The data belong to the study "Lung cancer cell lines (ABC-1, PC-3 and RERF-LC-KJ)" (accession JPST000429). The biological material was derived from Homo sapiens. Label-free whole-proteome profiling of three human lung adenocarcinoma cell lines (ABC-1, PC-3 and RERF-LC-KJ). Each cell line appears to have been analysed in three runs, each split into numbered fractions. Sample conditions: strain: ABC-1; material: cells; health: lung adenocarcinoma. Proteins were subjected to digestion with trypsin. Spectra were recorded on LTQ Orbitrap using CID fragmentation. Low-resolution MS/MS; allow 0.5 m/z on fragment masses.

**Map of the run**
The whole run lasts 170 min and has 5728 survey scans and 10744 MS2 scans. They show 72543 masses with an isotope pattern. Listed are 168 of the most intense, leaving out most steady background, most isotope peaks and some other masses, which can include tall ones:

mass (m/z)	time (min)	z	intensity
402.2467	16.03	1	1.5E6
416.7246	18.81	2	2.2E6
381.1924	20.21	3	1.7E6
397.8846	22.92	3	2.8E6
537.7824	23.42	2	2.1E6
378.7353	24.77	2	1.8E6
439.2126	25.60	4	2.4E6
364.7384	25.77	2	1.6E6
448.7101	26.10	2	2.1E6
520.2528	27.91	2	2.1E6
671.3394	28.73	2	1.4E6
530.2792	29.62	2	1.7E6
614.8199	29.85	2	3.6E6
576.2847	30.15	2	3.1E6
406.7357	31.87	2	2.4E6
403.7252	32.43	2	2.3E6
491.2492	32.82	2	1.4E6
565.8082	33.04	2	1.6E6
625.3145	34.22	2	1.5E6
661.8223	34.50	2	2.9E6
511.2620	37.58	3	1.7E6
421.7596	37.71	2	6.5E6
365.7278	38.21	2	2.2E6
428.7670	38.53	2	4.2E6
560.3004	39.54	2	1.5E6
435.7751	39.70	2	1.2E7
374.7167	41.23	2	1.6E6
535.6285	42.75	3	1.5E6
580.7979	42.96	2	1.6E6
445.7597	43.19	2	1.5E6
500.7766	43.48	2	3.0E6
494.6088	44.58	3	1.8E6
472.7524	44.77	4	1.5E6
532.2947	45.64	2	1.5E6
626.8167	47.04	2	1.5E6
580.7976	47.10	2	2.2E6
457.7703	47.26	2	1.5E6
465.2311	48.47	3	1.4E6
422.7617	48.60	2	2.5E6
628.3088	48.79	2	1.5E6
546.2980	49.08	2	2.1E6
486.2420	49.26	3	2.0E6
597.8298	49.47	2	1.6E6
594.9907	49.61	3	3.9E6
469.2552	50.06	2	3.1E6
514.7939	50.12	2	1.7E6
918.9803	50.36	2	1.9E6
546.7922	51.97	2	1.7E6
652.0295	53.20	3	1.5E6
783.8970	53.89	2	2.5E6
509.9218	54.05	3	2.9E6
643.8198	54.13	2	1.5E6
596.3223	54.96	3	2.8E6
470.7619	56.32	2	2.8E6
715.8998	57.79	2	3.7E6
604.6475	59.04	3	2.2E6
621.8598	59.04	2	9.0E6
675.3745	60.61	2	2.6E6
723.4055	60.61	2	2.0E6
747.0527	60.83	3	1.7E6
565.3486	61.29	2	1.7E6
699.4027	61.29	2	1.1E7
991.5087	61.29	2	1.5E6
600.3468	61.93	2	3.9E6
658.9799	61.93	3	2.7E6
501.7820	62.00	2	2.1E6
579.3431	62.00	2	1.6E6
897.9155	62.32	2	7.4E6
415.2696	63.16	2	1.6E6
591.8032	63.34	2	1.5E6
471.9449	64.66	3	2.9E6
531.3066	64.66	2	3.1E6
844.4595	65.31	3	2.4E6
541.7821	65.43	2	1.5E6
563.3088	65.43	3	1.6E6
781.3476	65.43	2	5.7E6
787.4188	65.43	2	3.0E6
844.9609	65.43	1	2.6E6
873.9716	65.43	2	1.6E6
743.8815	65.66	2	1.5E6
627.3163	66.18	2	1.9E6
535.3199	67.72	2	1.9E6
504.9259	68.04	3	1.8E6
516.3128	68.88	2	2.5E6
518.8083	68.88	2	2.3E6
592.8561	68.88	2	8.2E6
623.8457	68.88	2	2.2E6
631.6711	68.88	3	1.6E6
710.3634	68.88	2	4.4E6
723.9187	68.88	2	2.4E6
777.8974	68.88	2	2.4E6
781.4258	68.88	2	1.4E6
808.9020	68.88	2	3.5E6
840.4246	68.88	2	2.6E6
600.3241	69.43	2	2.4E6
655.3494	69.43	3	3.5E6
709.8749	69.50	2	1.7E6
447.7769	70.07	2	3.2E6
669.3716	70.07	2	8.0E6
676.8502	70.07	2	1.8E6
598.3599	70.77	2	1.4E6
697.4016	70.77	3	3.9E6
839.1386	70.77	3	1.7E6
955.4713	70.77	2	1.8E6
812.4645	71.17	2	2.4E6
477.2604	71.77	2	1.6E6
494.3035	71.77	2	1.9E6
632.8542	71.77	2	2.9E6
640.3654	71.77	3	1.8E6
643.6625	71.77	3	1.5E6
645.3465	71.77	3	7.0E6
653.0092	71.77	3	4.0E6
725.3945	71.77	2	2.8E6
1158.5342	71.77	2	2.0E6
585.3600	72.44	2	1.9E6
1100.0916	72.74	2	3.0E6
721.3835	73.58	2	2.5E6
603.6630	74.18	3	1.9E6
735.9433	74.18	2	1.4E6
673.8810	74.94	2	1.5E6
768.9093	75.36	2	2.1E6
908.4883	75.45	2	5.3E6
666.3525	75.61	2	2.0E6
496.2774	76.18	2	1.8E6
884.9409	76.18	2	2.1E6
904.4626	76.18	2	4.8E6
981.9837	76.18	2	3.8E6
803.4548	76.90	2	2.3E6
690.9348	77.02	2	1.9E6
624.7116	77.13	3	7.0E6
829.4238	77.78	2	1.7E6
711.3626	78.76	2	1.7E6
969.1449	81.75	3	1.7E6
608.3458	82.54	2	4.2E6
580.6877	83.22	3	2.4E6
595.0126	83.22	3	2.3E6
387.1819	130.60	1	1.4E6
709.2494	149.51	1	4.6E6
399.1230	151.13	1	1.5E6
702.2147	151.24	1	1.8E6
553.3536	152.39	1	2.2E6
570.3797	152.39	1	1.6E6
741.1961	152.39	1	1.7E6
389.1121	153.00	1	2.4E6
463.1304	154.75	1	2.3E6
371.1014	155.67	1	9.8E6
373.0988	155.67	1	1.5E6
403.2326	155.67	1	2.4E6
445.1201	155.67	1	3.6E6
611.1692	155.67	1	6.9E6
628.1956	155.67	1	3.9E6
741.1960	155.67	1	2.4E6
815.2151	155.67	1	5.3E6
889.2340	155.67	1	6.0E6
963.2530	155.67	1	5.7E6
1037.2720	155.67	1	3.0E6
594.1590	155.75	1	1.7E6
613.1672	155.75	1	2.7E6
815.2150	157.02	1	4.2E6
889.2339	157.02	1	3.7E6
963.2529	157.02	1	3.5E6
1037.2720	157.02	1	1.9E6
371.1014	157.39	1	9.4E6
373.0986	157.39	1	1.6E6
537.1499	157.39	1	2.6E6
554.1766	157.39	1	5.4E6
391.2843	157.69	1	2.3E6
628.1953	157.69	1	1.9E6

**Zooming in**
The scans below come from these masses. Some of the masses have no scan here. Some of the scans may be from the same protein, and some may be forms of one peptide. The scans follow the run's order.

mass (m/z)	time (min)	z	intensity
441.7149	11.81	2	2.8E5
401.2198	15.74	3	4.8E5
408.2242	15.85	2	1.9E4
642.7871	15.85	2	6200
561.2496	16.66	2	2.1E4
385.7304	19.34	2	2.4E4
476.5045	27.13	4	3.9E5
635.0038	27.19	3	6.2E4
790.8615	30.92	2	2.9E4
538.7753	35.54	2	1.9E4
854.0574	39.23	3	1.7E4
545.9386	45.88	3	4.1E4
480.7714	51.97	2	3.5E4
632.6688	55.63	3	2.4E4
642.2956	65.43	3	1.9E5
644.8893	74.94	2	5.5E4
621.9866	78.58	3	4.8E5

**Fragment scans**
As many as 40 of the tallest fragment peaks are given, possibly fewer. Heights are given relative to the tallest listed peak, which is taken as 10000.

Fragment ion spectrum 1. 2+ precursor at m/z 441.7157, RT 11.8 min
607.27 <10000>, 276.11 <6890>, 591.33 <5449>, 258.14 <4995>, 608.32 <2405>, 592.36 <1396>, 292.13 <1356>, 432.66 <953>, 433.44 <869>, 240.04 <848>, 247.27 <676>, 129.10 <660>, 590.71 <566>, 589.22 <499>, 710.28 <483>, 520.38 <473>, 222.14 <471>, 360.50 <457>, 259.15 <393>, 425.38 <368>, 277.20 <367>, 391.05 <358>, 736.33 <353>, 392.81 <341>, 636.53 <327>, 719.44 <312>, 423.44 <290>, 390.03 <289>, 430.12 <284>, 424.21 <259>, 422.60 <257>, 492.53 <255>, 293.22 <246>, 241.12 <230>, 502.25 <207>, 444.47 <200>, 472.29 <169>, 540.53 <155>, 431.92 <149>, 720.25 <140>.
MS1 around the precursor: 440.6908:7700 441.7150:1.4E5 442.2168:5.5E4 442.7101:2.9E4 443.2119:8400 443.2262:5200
Peaks accounted for: y2 +EK at 276.11, y3 +D at 391.05, y5 +AE at 591.33, y6 +K at 719.44, b2 +YK at 292.13, b5 +AED at 607.27, b6 +E at 736.33, y1-H2O at 129.10, y2-H2O at 258.14, y4-H2O at 502.25, b5-H2O at 589.22, parent-H2O 2+ at 432.66, y5 M+1 at 592.36, b5 M+1 at 608.32, y6 M+1 at 720.25
Possible sequences:
  YKAEDEK: good, 90%

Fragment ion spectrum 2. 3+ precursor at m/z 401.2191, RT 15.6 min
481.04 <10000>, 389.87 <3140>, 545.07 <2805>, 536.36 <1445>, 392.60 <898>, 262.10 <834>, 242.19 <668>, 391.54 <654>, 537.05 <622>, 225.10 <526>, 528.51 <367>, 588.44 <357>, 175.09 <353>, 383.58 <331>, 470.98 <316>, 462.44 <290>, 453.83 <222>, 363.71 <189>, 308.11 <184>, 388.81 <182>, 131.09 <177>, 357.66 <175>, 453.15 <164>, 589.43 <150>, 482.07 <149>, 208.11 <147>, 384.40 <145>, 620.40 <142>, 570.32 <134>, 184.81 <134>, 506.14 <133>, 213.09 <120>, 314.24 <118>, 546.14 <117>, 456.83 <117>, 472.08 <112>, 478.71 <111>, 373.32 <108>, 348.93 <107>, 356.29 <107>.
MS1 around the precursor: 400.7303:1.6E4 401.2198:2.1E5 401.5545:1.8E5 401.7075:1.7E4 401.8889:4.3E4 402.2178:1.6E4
Peaks accounted for: y2 +DK at 262.10, y3 +Q at 389.87, y9 2+ at 537.05, b8 2+ at 470.98
Possible sequences:
  EELEVLVQDK: speculative, 35%
  another sequence or form: fair, 65%
From: Dihydropyrimidinase-related protein 1 (CRMP1, Q14194), if the peptide is right

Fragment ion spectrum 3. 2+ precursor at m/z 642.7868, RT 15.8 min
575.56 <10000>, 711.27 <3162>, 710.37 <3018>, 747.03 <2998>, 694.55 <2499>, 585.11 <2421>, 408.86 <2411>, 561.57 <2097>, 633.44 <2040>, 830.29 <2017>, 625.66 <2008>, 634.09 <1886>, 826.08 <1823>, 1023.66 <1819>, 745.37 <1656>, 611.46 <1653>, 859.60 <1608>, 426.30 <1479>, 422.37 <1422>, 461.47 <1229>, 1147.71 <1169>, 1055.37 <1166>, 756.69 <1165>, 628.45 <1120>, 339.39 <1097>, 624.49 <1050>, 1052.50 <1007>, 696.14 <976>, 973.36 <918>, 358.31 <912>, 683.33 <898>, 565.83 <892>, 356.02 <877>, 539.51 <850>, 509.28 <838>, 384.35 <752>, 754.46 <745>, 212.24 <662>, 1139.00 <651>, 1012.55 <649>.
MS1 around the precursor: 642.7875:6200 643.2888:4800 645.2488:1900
Peaks accounted for: y5 at 575.56, y7 +GI at 745.37, y8 +N at 859.60, y9 +N at 973.36, y10 +C[+71.0371] at 1147.71, b3 +HC[+71.0371]N at 426.30, b6 +NGI at 710.37, b6 2+ at 356.02, parent-H2O 2+ at 634.09
Possible sequences:
  HC[+71.0371]NNGIPEDSK: good, 90%
From: Protein Niban 2 (NIBAN2, Q96TA1)

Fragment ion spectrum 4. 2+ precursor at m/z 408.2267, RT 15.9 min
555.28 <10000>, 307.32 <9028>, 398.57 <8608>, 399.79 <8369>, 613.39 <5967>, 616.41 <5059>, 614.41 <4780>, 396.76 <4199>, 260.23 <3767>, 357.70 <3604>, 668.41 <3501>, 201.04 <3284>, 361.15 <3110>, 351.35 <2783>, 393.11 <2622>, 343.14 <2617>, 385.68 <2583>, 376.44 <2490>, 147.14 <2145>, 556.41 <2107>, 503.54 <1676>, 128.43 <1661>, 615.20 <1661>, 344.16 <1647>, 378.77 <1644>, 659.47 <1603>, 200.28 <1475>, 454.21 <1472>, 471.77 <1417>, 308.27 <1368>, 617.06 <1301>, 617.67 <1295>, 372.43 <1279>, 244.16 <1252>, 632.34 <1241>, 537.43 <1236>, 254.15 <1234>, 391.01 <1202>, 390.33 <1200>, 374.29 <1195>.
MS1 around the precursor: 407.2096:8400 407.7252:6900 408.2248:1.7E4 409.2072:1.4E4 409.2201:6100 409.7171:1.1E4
Peaks accounted for: y1 +K at 147.14, y2 +I at 260.23, y3 +T at 361.15, y5 +HG at 555.28, y6 +I at 668.41, y5-H2O at 537.43
Possible sequences:
  M[+15.9949]IHGTIK: good, 95%
From: Condensin-2 complex subunit G2 (NCAPG2, Q86XI2)

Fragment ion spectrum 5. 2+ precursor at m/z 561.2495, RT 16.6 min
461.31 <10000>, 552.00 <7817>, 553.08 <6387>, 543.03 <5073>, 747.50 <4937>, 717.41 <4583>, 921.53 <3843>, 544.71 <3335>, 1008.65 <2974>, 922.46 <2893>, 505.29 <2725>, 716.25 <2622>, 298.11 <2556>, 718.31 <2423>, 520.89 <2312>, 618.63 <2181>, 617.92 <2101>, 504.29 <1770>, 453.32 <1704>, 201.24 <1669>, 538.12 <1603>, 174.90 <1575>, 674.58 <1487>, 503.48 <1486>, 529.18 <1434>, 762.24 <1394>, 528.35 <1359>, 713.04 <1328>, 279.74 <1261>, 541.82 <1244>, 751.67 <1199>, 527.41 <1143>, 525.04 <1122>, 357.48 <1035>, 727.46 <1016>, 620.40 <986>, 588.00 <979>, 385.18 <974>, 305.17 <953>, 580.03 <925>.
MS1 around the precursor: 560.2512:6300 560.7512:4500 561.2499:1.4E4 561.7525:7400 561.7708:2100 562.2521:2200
Peaks accounted for: y4 at 503.48, y5 +D at 618.63, y6 +E at 747.50, y7 +C[+71.0371] at 921.53, y7 2+ at 461.31, y8 +S at 1008.65, b2 +IS at 201.24, b4 +C[+71.0371]E at 504.29, b3-H2O or y3-NH3 at 357.48, parent-H2O 2+ at 552.00, y7 M+1 at 922.46
Possible sequences:
  ISC[+71.0371]EDEQAR: good, 90%
From: Tyrosine-protein phosphatase non-receptor type 12 (PTPN12, Q05209)

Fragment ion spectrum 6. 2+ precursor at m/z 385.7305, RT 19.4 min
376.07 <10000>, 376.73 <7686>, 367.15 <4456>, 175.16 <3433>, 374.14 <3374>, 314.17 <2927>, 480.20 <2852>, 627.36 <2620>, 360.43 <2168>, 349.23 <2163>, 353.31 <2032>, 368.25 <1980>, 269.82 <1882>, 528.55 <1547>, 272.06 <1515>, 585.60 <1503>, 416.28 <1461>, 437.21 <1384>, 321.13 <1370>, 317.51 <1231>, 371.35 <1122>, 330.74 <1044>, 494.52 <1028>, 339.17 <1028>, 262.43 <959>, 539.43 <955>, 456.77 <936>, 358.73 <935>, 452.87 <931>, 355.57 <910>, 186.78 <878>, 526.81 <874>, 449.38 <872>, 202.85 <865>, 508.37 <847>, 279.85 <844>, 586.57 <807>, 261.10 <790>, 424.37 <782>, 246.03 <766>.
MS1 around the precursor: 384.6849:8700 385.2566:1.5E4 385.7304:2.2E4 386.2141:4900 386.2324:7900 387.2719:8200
Peaks accounted for: nothing assigned
Possible sequences: none found

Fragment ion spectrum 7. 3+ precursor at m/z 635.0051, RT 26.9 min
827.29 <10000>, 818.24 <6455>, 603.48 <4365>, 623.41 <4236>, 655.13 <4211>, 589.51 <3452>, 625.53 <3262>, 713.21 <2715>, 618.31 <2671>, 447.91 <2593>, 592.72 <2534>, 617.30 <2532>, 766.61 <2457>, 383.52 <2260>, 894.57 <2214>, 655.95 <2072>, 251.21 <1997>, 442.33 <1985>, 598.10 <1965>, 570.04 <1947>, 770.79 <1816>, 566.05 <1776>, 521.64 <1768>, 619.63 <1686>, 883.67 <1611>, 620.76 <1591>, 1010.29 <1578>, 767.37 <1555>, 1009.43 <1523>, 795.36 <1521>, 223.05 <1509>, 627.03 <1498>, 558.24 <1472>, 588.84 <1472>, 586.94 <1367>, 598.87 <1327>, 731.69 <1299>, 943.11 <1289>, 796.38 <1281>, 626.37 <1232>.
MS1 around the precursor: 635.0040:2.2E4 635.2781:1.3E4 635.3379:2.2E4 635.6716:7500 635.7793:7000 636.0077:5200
Peaks accounted for: y4 at 442.33, y7 +PVK at 766.61, y11 2+ at 598.10, y12 2+ +N[+0.9840] at 655.13, y13 2+ +D at 713.21, y15 2+ +LD at 827.29, y16 2+ +L at 883.67, y16 3+ at 589.51, b2 +HL at 251.21, b9 at 1009.43, b13 2+ at 731.69, b8 2+ or y8 2+ at 447.91, y8 or b8 at 894.57
Possible sequences:
  HLLDDN[+0.9840]GQDKPVKPPTK: good, 95%
From: Calpastatin (CAST, P20810)

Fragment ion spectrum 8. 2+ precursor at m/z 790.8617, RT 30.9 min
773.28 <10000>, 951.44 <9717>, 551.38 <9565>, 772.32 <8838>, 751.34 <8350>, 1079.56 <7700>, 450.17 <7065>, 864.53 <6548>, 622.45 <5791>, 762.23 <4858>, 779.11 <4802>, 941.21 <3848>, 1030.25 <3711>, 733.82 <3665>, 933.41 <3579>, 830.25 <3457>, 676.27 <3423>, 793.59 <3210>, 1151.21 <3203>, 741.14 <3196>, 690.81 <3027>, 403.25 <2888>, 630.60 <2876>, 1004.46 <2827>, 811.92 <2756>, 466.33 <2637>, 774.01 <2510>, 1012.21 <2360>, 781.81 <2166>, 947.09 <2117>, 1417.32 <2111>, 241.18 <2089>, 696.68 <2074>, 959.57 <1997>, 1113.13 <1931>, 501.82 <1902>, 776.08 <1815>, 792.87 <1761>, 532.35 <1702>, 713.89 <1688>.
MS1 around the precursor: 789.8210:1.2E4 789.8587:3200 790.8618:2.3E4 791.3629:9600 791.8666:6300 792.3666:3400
Peaks accounted for: y3 +C[+71.0371]EK at 450.17, y4 +T at 551.38, y5 +A at 622.45, y6 +E at 751.34, y7 +L at 864.53, y8 +S at 951.44, y9 +Q at 1079.56, y12 2+ +TEA at 690.81, b8 at 830.25, b9 +E at 959.57, b10 +A at 1030.25, a4 at 403.25, parent-H2O 2+ at 781.81
Possible sequences:
  EATEAQSLEATC[+71.0371]EK: good, 90%
From: Melanoma inhibitory activity protein 2 (MIA2, Q96PC5) (or a close relative)

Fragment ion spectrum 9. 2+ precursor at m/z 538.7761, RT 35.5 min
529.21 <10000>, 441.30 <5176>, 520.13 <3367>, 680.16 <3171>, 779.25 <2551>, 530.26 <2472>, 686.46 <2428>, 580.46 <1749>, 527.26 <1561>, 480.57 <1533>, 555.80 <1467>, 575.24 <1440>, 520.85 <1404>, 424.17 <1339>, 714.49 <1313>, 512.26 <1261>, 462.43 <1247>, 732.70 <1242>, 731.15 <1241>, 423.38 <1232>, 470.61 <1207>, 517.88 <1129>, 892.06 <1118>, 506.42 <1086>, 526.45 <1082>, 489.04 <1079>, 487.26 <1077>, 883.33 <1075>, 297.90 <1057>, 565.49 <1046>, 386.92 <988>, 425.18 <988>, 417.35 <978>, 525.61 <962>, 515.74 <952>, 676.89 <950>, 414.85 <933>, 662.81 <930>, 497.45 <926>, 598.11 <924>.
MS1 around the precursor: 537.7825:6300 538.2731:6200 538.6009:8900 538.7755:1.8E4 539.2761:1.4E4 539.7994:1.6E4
Peaks accounted for: y5 at 680.16, y6 +V at 779.25, b5 at 512.26
Possible sequences:
  ALIVDESC[+71.0371]R: good, 90%
From: Phostensin (PPP1R18, Q6NYC8)

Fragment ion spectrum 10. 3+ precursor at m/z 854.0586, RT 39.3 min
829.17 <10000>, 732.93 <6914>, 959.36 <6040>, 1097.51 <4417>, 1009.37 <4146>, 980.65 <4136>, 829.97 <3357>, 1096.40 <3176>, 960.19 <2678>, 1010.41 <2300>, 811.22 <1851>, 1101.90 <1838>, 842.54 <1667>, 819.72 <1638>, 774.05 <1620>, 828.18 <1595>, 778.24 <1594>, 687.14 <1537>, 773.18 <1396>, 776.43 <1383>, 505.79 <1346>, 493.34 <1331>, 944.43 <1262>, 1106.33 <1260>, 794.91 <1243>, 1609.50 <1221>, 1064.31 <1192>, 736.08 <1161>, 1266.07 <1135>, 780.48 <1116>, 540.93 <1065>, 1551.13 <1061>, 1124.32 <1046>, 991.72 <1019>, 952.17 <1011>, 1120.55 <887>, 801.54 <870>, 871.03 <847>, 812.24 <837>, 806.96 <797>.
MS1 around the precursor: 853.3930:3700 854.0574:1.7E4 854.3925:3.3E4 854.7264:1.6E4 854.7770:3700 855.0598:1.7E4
Peaks accounted for: y9 at 952.17, y10 +G at 1009.37, y11 2+ +A at 540.93, y15 2+ at 732.93, y20 2+ at 959.36, y23 2+ +GQV at 1101.90, b9 at 829.17, b12 +PGI at 1096.40, b17 2+ at 776.43, b24 2+ at 1106.33, y16-H2O 2+ at 780.48, b9-H2O at 811.22, b24-H2O 2+ at 1097.51, b9-H2O M+1 at 812.24, b9 M+1 at 829.97, y10 M+1 at 1010.41
Possible sequences:
  GTEAGQVGEPGIPTGEAGPSC[+71.0371]SSASDK: good, 90%
From: Protein phosphatase 1G (PPM1G, O15355)

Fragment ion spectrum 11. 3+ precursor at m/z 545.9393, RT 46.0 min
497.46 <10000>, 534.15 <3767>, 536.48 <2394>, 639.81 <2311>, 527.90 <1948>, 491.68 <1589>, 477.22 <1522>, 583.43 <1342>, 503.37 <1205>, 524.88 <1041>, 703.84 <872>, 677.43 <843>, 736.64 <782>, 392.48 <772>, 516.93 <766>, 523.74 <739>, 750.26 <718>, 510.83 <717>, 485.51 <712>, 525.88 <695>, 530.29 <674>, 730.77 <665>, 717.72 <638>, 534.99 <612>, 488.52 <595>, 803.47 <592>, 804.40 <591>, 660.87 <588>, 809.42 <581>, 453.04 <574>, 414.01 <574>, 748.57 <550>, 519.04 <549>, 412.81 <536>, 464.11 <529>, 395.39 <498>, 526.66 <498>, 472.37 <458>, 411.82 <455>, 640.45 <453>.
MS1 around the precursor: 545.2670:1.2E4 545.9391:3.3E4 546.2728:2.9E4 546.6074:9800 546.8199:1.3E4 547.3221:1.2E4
Peaks accounted for: y4 at 534.15, y11 2+ at 639.81, y12 2+ +Q at 703.84, b4 at 488.52, y4 M+1 at 534.99
Possible sequences:
  ETQEQTSGQLVM[+15.9949]LR: good, 95%
From: EF-hand calcium-binding domain-containing protein 4B (CRACR2A, Q9BSW2)

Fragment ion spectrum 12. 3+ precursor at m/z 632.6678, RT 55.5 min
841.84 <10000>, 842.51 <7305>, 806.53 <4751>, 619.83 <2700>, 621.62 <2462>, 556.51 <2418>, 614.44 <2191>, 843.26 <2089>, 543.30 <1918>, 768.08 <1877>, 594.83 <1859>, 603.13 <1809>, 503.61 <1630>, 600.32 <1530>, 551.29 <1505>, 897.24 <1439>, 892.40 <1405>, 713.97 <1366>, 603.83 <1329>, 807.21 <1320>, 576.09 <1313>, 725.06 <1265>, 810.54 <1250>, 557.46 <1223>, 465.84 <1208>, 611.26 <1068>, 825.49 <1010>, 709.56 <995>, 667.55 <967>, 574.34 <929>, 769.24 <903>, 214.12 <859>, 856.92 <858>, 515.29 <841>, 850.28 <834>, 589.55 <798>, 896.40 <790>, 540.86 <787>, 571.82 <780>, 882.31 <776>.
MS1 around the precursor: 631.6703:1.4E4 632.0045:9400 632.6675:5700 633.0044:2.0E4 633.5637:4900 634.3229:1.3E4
Peaks accounted for: y7 at 589.55, y13 2+ at 621.62, y16 2+ +GGA at 713.97, y18 2+ +QG at 806.53, y19 2+ +A at 841.84, b2 +GR at 214.12, b19 3+ at 551.29, y6-NH3 at 515.29
Possible sequences:
  GRAQGGGALRAPSQGSGAAAR: good, 90%
From: Brain-specific serine protease 4 (PRSS22, Q9GZN4)

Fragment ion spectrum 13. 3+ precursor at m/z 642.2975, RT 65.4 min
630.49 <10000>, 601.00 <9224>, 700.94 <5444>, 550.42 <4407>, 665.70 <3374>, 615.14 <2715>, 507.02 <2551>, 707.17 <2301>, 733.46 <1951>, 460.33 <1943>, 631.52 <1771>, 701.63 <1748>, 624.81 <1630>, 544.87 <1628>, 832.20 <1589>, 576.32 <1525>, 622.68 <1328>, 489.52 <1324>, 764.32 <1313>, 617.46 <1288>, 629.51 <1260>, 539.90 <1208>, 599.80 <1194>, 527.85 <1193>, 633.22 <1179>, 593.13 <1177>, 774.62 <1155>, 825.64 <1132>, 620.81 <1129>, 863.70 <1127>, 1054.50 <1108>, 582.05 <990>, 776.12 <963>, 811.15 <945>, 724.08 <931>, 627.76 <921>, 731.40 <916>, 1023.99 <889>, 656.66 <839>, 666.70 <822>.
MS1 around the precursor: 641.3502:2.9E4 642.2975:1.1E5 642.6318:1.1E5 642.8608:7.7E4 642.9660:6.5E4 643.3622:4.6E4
Peaks accounted for: nothing assigned
Possible sequences: none found

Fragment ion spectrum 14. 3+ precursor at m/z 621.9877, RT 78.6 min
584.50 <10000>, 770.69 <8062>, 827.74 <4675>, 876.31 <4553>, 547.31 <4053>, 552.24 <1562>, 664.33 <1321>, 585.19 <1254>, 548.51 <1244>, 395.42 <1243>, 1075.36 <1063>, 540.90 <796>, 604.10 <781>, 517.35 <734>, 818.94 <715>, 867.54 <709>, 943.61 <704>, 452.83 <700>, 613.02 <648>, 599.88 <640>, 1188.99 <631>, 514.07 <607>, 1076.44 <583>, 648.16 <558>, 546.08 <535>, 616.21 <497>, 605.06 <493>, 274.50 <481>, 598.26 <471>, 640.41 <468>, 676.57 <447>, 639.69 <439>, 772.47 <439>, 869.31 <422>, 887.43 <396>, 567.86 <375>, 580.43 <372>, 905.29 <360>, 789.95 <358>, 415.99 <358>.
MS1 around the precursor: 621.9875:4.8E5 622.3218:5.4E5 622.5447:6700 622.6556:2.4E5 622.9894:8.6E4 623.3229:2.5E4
Peaks accounted for: y7 2+ at 395.42, y16 3+ at 584.50, b8 at 887.43, b10 +TS at 1075.36, y6-H2O at 585.19, y8 or y16 2+ at 876.31, parent-H2O 3+ at 616.21, b10 M+1 at 1076.44
Possible sequences:
  LSDSQKMPTSWLAASNK: speculative, 35%
  another sequence or form: fair, 65%
From: Isoform 7 of Coxsackievirus and adenovirus receptor (CXADR, P78310-7), if the peptide is right

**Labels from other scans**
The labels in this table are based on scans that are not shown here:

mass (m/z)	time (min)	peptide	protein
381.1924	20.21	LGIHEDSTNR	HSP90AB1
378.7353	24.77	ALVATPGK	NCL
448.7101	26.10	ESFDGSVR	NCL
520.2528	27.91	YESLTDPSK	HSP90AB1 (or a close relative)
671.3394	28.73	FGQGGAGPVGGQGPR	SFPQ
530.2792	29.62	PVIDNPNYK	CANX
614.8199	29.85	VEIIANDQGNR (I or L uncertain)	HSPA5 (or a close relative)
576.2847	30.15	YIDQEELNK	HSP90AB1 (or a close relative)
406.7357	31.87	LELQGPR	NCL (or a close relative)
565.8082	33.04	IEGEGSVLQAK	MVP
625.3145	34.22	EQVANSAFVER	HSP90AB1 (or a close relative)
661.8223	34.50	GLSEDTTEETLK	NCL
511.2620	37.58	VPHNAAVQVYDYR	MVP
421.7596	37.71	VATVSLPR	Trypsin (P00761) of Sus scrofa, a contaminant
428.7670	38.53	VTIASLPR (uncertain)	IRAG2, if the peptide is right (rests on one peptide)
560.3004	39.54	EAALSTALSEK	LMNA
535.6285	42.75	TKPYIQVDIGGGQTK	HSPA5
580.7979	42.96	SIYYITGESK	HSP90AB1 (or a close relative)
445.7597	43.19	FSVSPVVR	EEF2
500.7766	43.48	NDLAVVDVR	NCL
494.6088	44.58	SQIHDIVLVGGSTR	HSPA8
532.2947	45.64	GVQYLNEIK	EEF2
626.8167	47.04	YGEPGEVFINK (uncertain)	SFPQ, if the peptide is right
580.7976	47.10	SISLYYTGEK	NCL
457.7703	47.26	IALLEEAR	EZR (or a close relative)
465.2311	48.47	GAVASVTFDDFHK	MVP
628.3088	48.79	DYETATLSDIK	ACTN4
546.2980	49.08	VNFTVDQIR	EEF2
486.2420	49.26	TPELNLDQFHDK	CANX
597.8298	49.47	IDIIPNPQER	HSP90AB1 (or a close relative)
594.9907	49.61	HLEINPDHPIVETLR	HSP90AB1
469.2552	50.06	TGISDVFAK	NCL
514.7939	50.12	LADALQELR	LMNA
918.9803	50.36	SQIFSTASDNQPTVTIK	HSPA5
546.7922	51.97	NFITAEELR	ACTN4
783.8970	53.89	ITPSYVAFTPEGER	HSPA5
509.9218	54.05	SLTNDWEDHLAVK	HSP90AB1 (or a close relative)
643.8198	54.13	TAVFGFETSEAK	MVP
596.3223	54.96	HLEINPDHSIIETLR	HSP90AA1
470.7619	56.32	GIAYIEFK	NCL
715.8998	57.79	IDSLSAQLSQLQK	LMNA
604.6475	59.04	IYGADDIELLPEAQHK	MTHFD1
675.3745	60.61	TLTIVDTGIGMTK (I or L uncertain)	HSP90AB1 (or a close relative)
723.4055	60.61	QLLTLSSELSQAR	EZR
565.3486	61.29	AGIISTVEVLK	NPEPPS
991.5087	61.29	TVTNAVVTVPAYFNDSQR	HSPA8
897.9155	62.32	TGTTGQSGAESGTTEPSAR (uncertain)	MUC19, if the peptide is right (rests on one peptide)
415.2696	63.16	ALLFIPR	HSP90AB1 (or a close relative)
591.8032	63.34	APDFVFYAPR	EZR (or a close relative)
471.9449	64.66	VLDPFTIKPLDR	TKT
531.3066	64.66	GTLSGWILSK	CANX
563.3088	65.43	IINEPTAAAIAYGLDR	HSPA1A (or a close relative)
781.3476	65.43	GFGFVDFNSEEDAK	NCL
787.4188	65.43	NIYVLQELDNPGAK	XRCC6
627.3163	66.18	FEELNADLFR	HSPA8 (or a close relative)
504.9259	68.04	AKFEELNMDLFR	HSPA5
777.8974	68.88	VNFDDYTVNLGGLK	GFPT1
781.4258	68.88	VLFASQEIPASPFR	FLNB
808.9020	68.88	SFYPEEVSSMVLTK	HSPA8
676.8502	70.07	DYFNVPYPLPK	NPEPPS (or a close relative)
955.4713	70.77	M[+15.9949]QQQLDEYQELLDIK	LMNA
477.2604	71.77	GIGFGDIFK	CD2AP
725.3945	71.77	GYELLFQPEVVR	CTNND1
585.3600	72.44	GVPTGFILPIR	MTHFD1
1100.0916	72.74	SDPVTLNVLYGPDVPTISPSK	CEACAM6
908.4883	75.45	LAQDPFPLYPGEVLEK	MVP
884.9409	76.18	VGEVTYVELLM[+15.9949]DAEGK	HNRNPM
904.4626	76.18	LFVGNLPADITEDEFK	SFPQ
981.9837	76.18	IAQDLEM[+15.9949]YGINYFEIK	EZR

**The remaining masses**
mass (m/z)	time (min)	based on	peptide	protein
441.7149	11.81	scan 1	YKAEDEK	-
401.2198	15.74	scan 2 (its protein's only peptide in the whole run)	EELEVLVQDK (only a guess)	CRMP1, if the peptide is right (rests on one peptide)
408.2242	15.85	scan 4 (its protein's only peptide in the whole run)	M[+15.9949]IHGTIK	NCAPG2 (rests on one peptide)
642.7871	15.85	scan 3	HC[+71.0371]NNGIPEDSK	NIBAN2
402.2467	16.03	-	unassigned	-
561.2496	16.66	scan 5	ISC[+71.0371]EDEQAR	PTPN12
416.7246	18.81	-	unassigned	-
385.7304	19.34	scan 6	unassigned	-
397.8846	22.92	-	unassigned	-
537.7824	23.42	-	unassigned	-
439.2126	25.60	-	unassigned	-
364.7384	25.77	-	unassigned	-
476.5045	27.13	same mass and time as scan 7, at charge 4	HLLDDN[+0.9840]GQDKPVKPPTK	CAST
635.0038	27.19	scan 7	HLLDDN[+0.9840]GQDKPVKPPTK	CAST
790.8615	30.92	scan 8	EATEAQSLEATC[+71.0371]EK	MIA2 (or a close relative)
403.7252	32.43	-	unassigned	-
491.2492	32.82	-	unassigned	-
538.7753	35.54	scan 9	ALIVDESC[+71.0371]R	PPP1R18
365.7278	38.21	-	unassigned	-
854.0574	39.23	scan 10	GTEAGQVGEPGIPTGEAGPSC[+71.0371]SSASDK	PPM1G
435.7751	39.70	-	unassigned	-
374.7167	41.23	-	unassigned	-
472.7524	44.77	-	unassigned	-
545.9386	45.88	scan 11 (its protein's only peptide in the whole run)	ETQEQTSGQLVM[+15.9949]LR	CRACR2A (rests on one peptide)
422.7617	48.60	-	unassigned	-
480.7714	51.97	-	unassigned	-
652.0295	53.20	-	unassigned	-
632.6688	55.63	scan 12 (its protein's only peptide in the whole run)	GRAQGGGALRAPSQGSGAAAR	PRSS22 (rests on one peptide)
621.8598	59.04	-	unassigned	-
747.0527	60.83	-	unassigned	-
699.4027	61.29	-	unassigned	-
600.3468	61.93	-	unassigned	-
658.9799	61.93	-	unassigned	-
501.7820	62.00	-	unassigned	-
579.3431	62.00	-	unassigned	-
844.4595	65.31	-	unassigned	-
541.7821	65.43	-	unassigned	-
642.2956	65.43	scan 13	unassigned	-
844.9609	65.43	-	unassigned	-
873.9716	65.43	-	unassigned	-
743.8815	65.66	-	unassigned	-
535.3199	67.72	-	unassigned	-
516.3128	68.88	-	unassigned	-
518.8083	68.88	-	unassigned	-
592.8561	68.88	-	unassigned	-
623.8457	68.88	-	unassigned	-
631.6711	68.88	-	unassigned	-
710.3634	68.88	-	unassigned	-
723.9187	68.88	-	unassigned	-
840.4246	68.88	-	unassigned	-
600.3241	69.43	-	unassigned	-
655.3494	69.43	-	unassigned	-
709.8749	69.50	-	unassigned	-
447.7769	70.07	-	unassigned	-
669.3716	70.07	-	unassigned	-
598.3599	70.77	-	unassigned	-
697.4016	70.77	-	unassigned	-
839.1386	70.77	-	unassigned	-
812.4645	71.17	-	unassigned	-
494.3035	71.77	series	likely a PEG-type polymer or detergent, one of a series with steps of C2H4O	-
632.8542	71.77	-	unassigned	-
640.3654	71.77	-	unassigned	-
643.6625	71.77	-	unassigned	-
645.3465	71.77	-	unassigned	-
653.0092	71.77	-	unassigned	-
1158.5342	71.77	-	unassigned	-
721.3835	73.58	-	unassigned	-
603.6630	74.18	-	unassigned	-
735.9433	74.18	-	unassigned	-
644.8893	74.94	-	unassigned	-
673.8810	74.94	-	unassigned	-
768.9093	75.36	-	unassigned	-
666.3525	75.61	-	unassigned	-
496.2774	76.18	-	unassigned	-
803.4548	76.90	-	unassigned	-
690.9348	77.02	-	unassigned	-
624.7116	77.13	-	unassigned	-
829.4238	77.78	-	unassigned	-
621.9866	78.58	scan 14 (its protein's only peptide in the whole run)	LSDSQKMPTSWLAASNK (only a guess)	CXADR, if the peptide is right (rests on one peptide)
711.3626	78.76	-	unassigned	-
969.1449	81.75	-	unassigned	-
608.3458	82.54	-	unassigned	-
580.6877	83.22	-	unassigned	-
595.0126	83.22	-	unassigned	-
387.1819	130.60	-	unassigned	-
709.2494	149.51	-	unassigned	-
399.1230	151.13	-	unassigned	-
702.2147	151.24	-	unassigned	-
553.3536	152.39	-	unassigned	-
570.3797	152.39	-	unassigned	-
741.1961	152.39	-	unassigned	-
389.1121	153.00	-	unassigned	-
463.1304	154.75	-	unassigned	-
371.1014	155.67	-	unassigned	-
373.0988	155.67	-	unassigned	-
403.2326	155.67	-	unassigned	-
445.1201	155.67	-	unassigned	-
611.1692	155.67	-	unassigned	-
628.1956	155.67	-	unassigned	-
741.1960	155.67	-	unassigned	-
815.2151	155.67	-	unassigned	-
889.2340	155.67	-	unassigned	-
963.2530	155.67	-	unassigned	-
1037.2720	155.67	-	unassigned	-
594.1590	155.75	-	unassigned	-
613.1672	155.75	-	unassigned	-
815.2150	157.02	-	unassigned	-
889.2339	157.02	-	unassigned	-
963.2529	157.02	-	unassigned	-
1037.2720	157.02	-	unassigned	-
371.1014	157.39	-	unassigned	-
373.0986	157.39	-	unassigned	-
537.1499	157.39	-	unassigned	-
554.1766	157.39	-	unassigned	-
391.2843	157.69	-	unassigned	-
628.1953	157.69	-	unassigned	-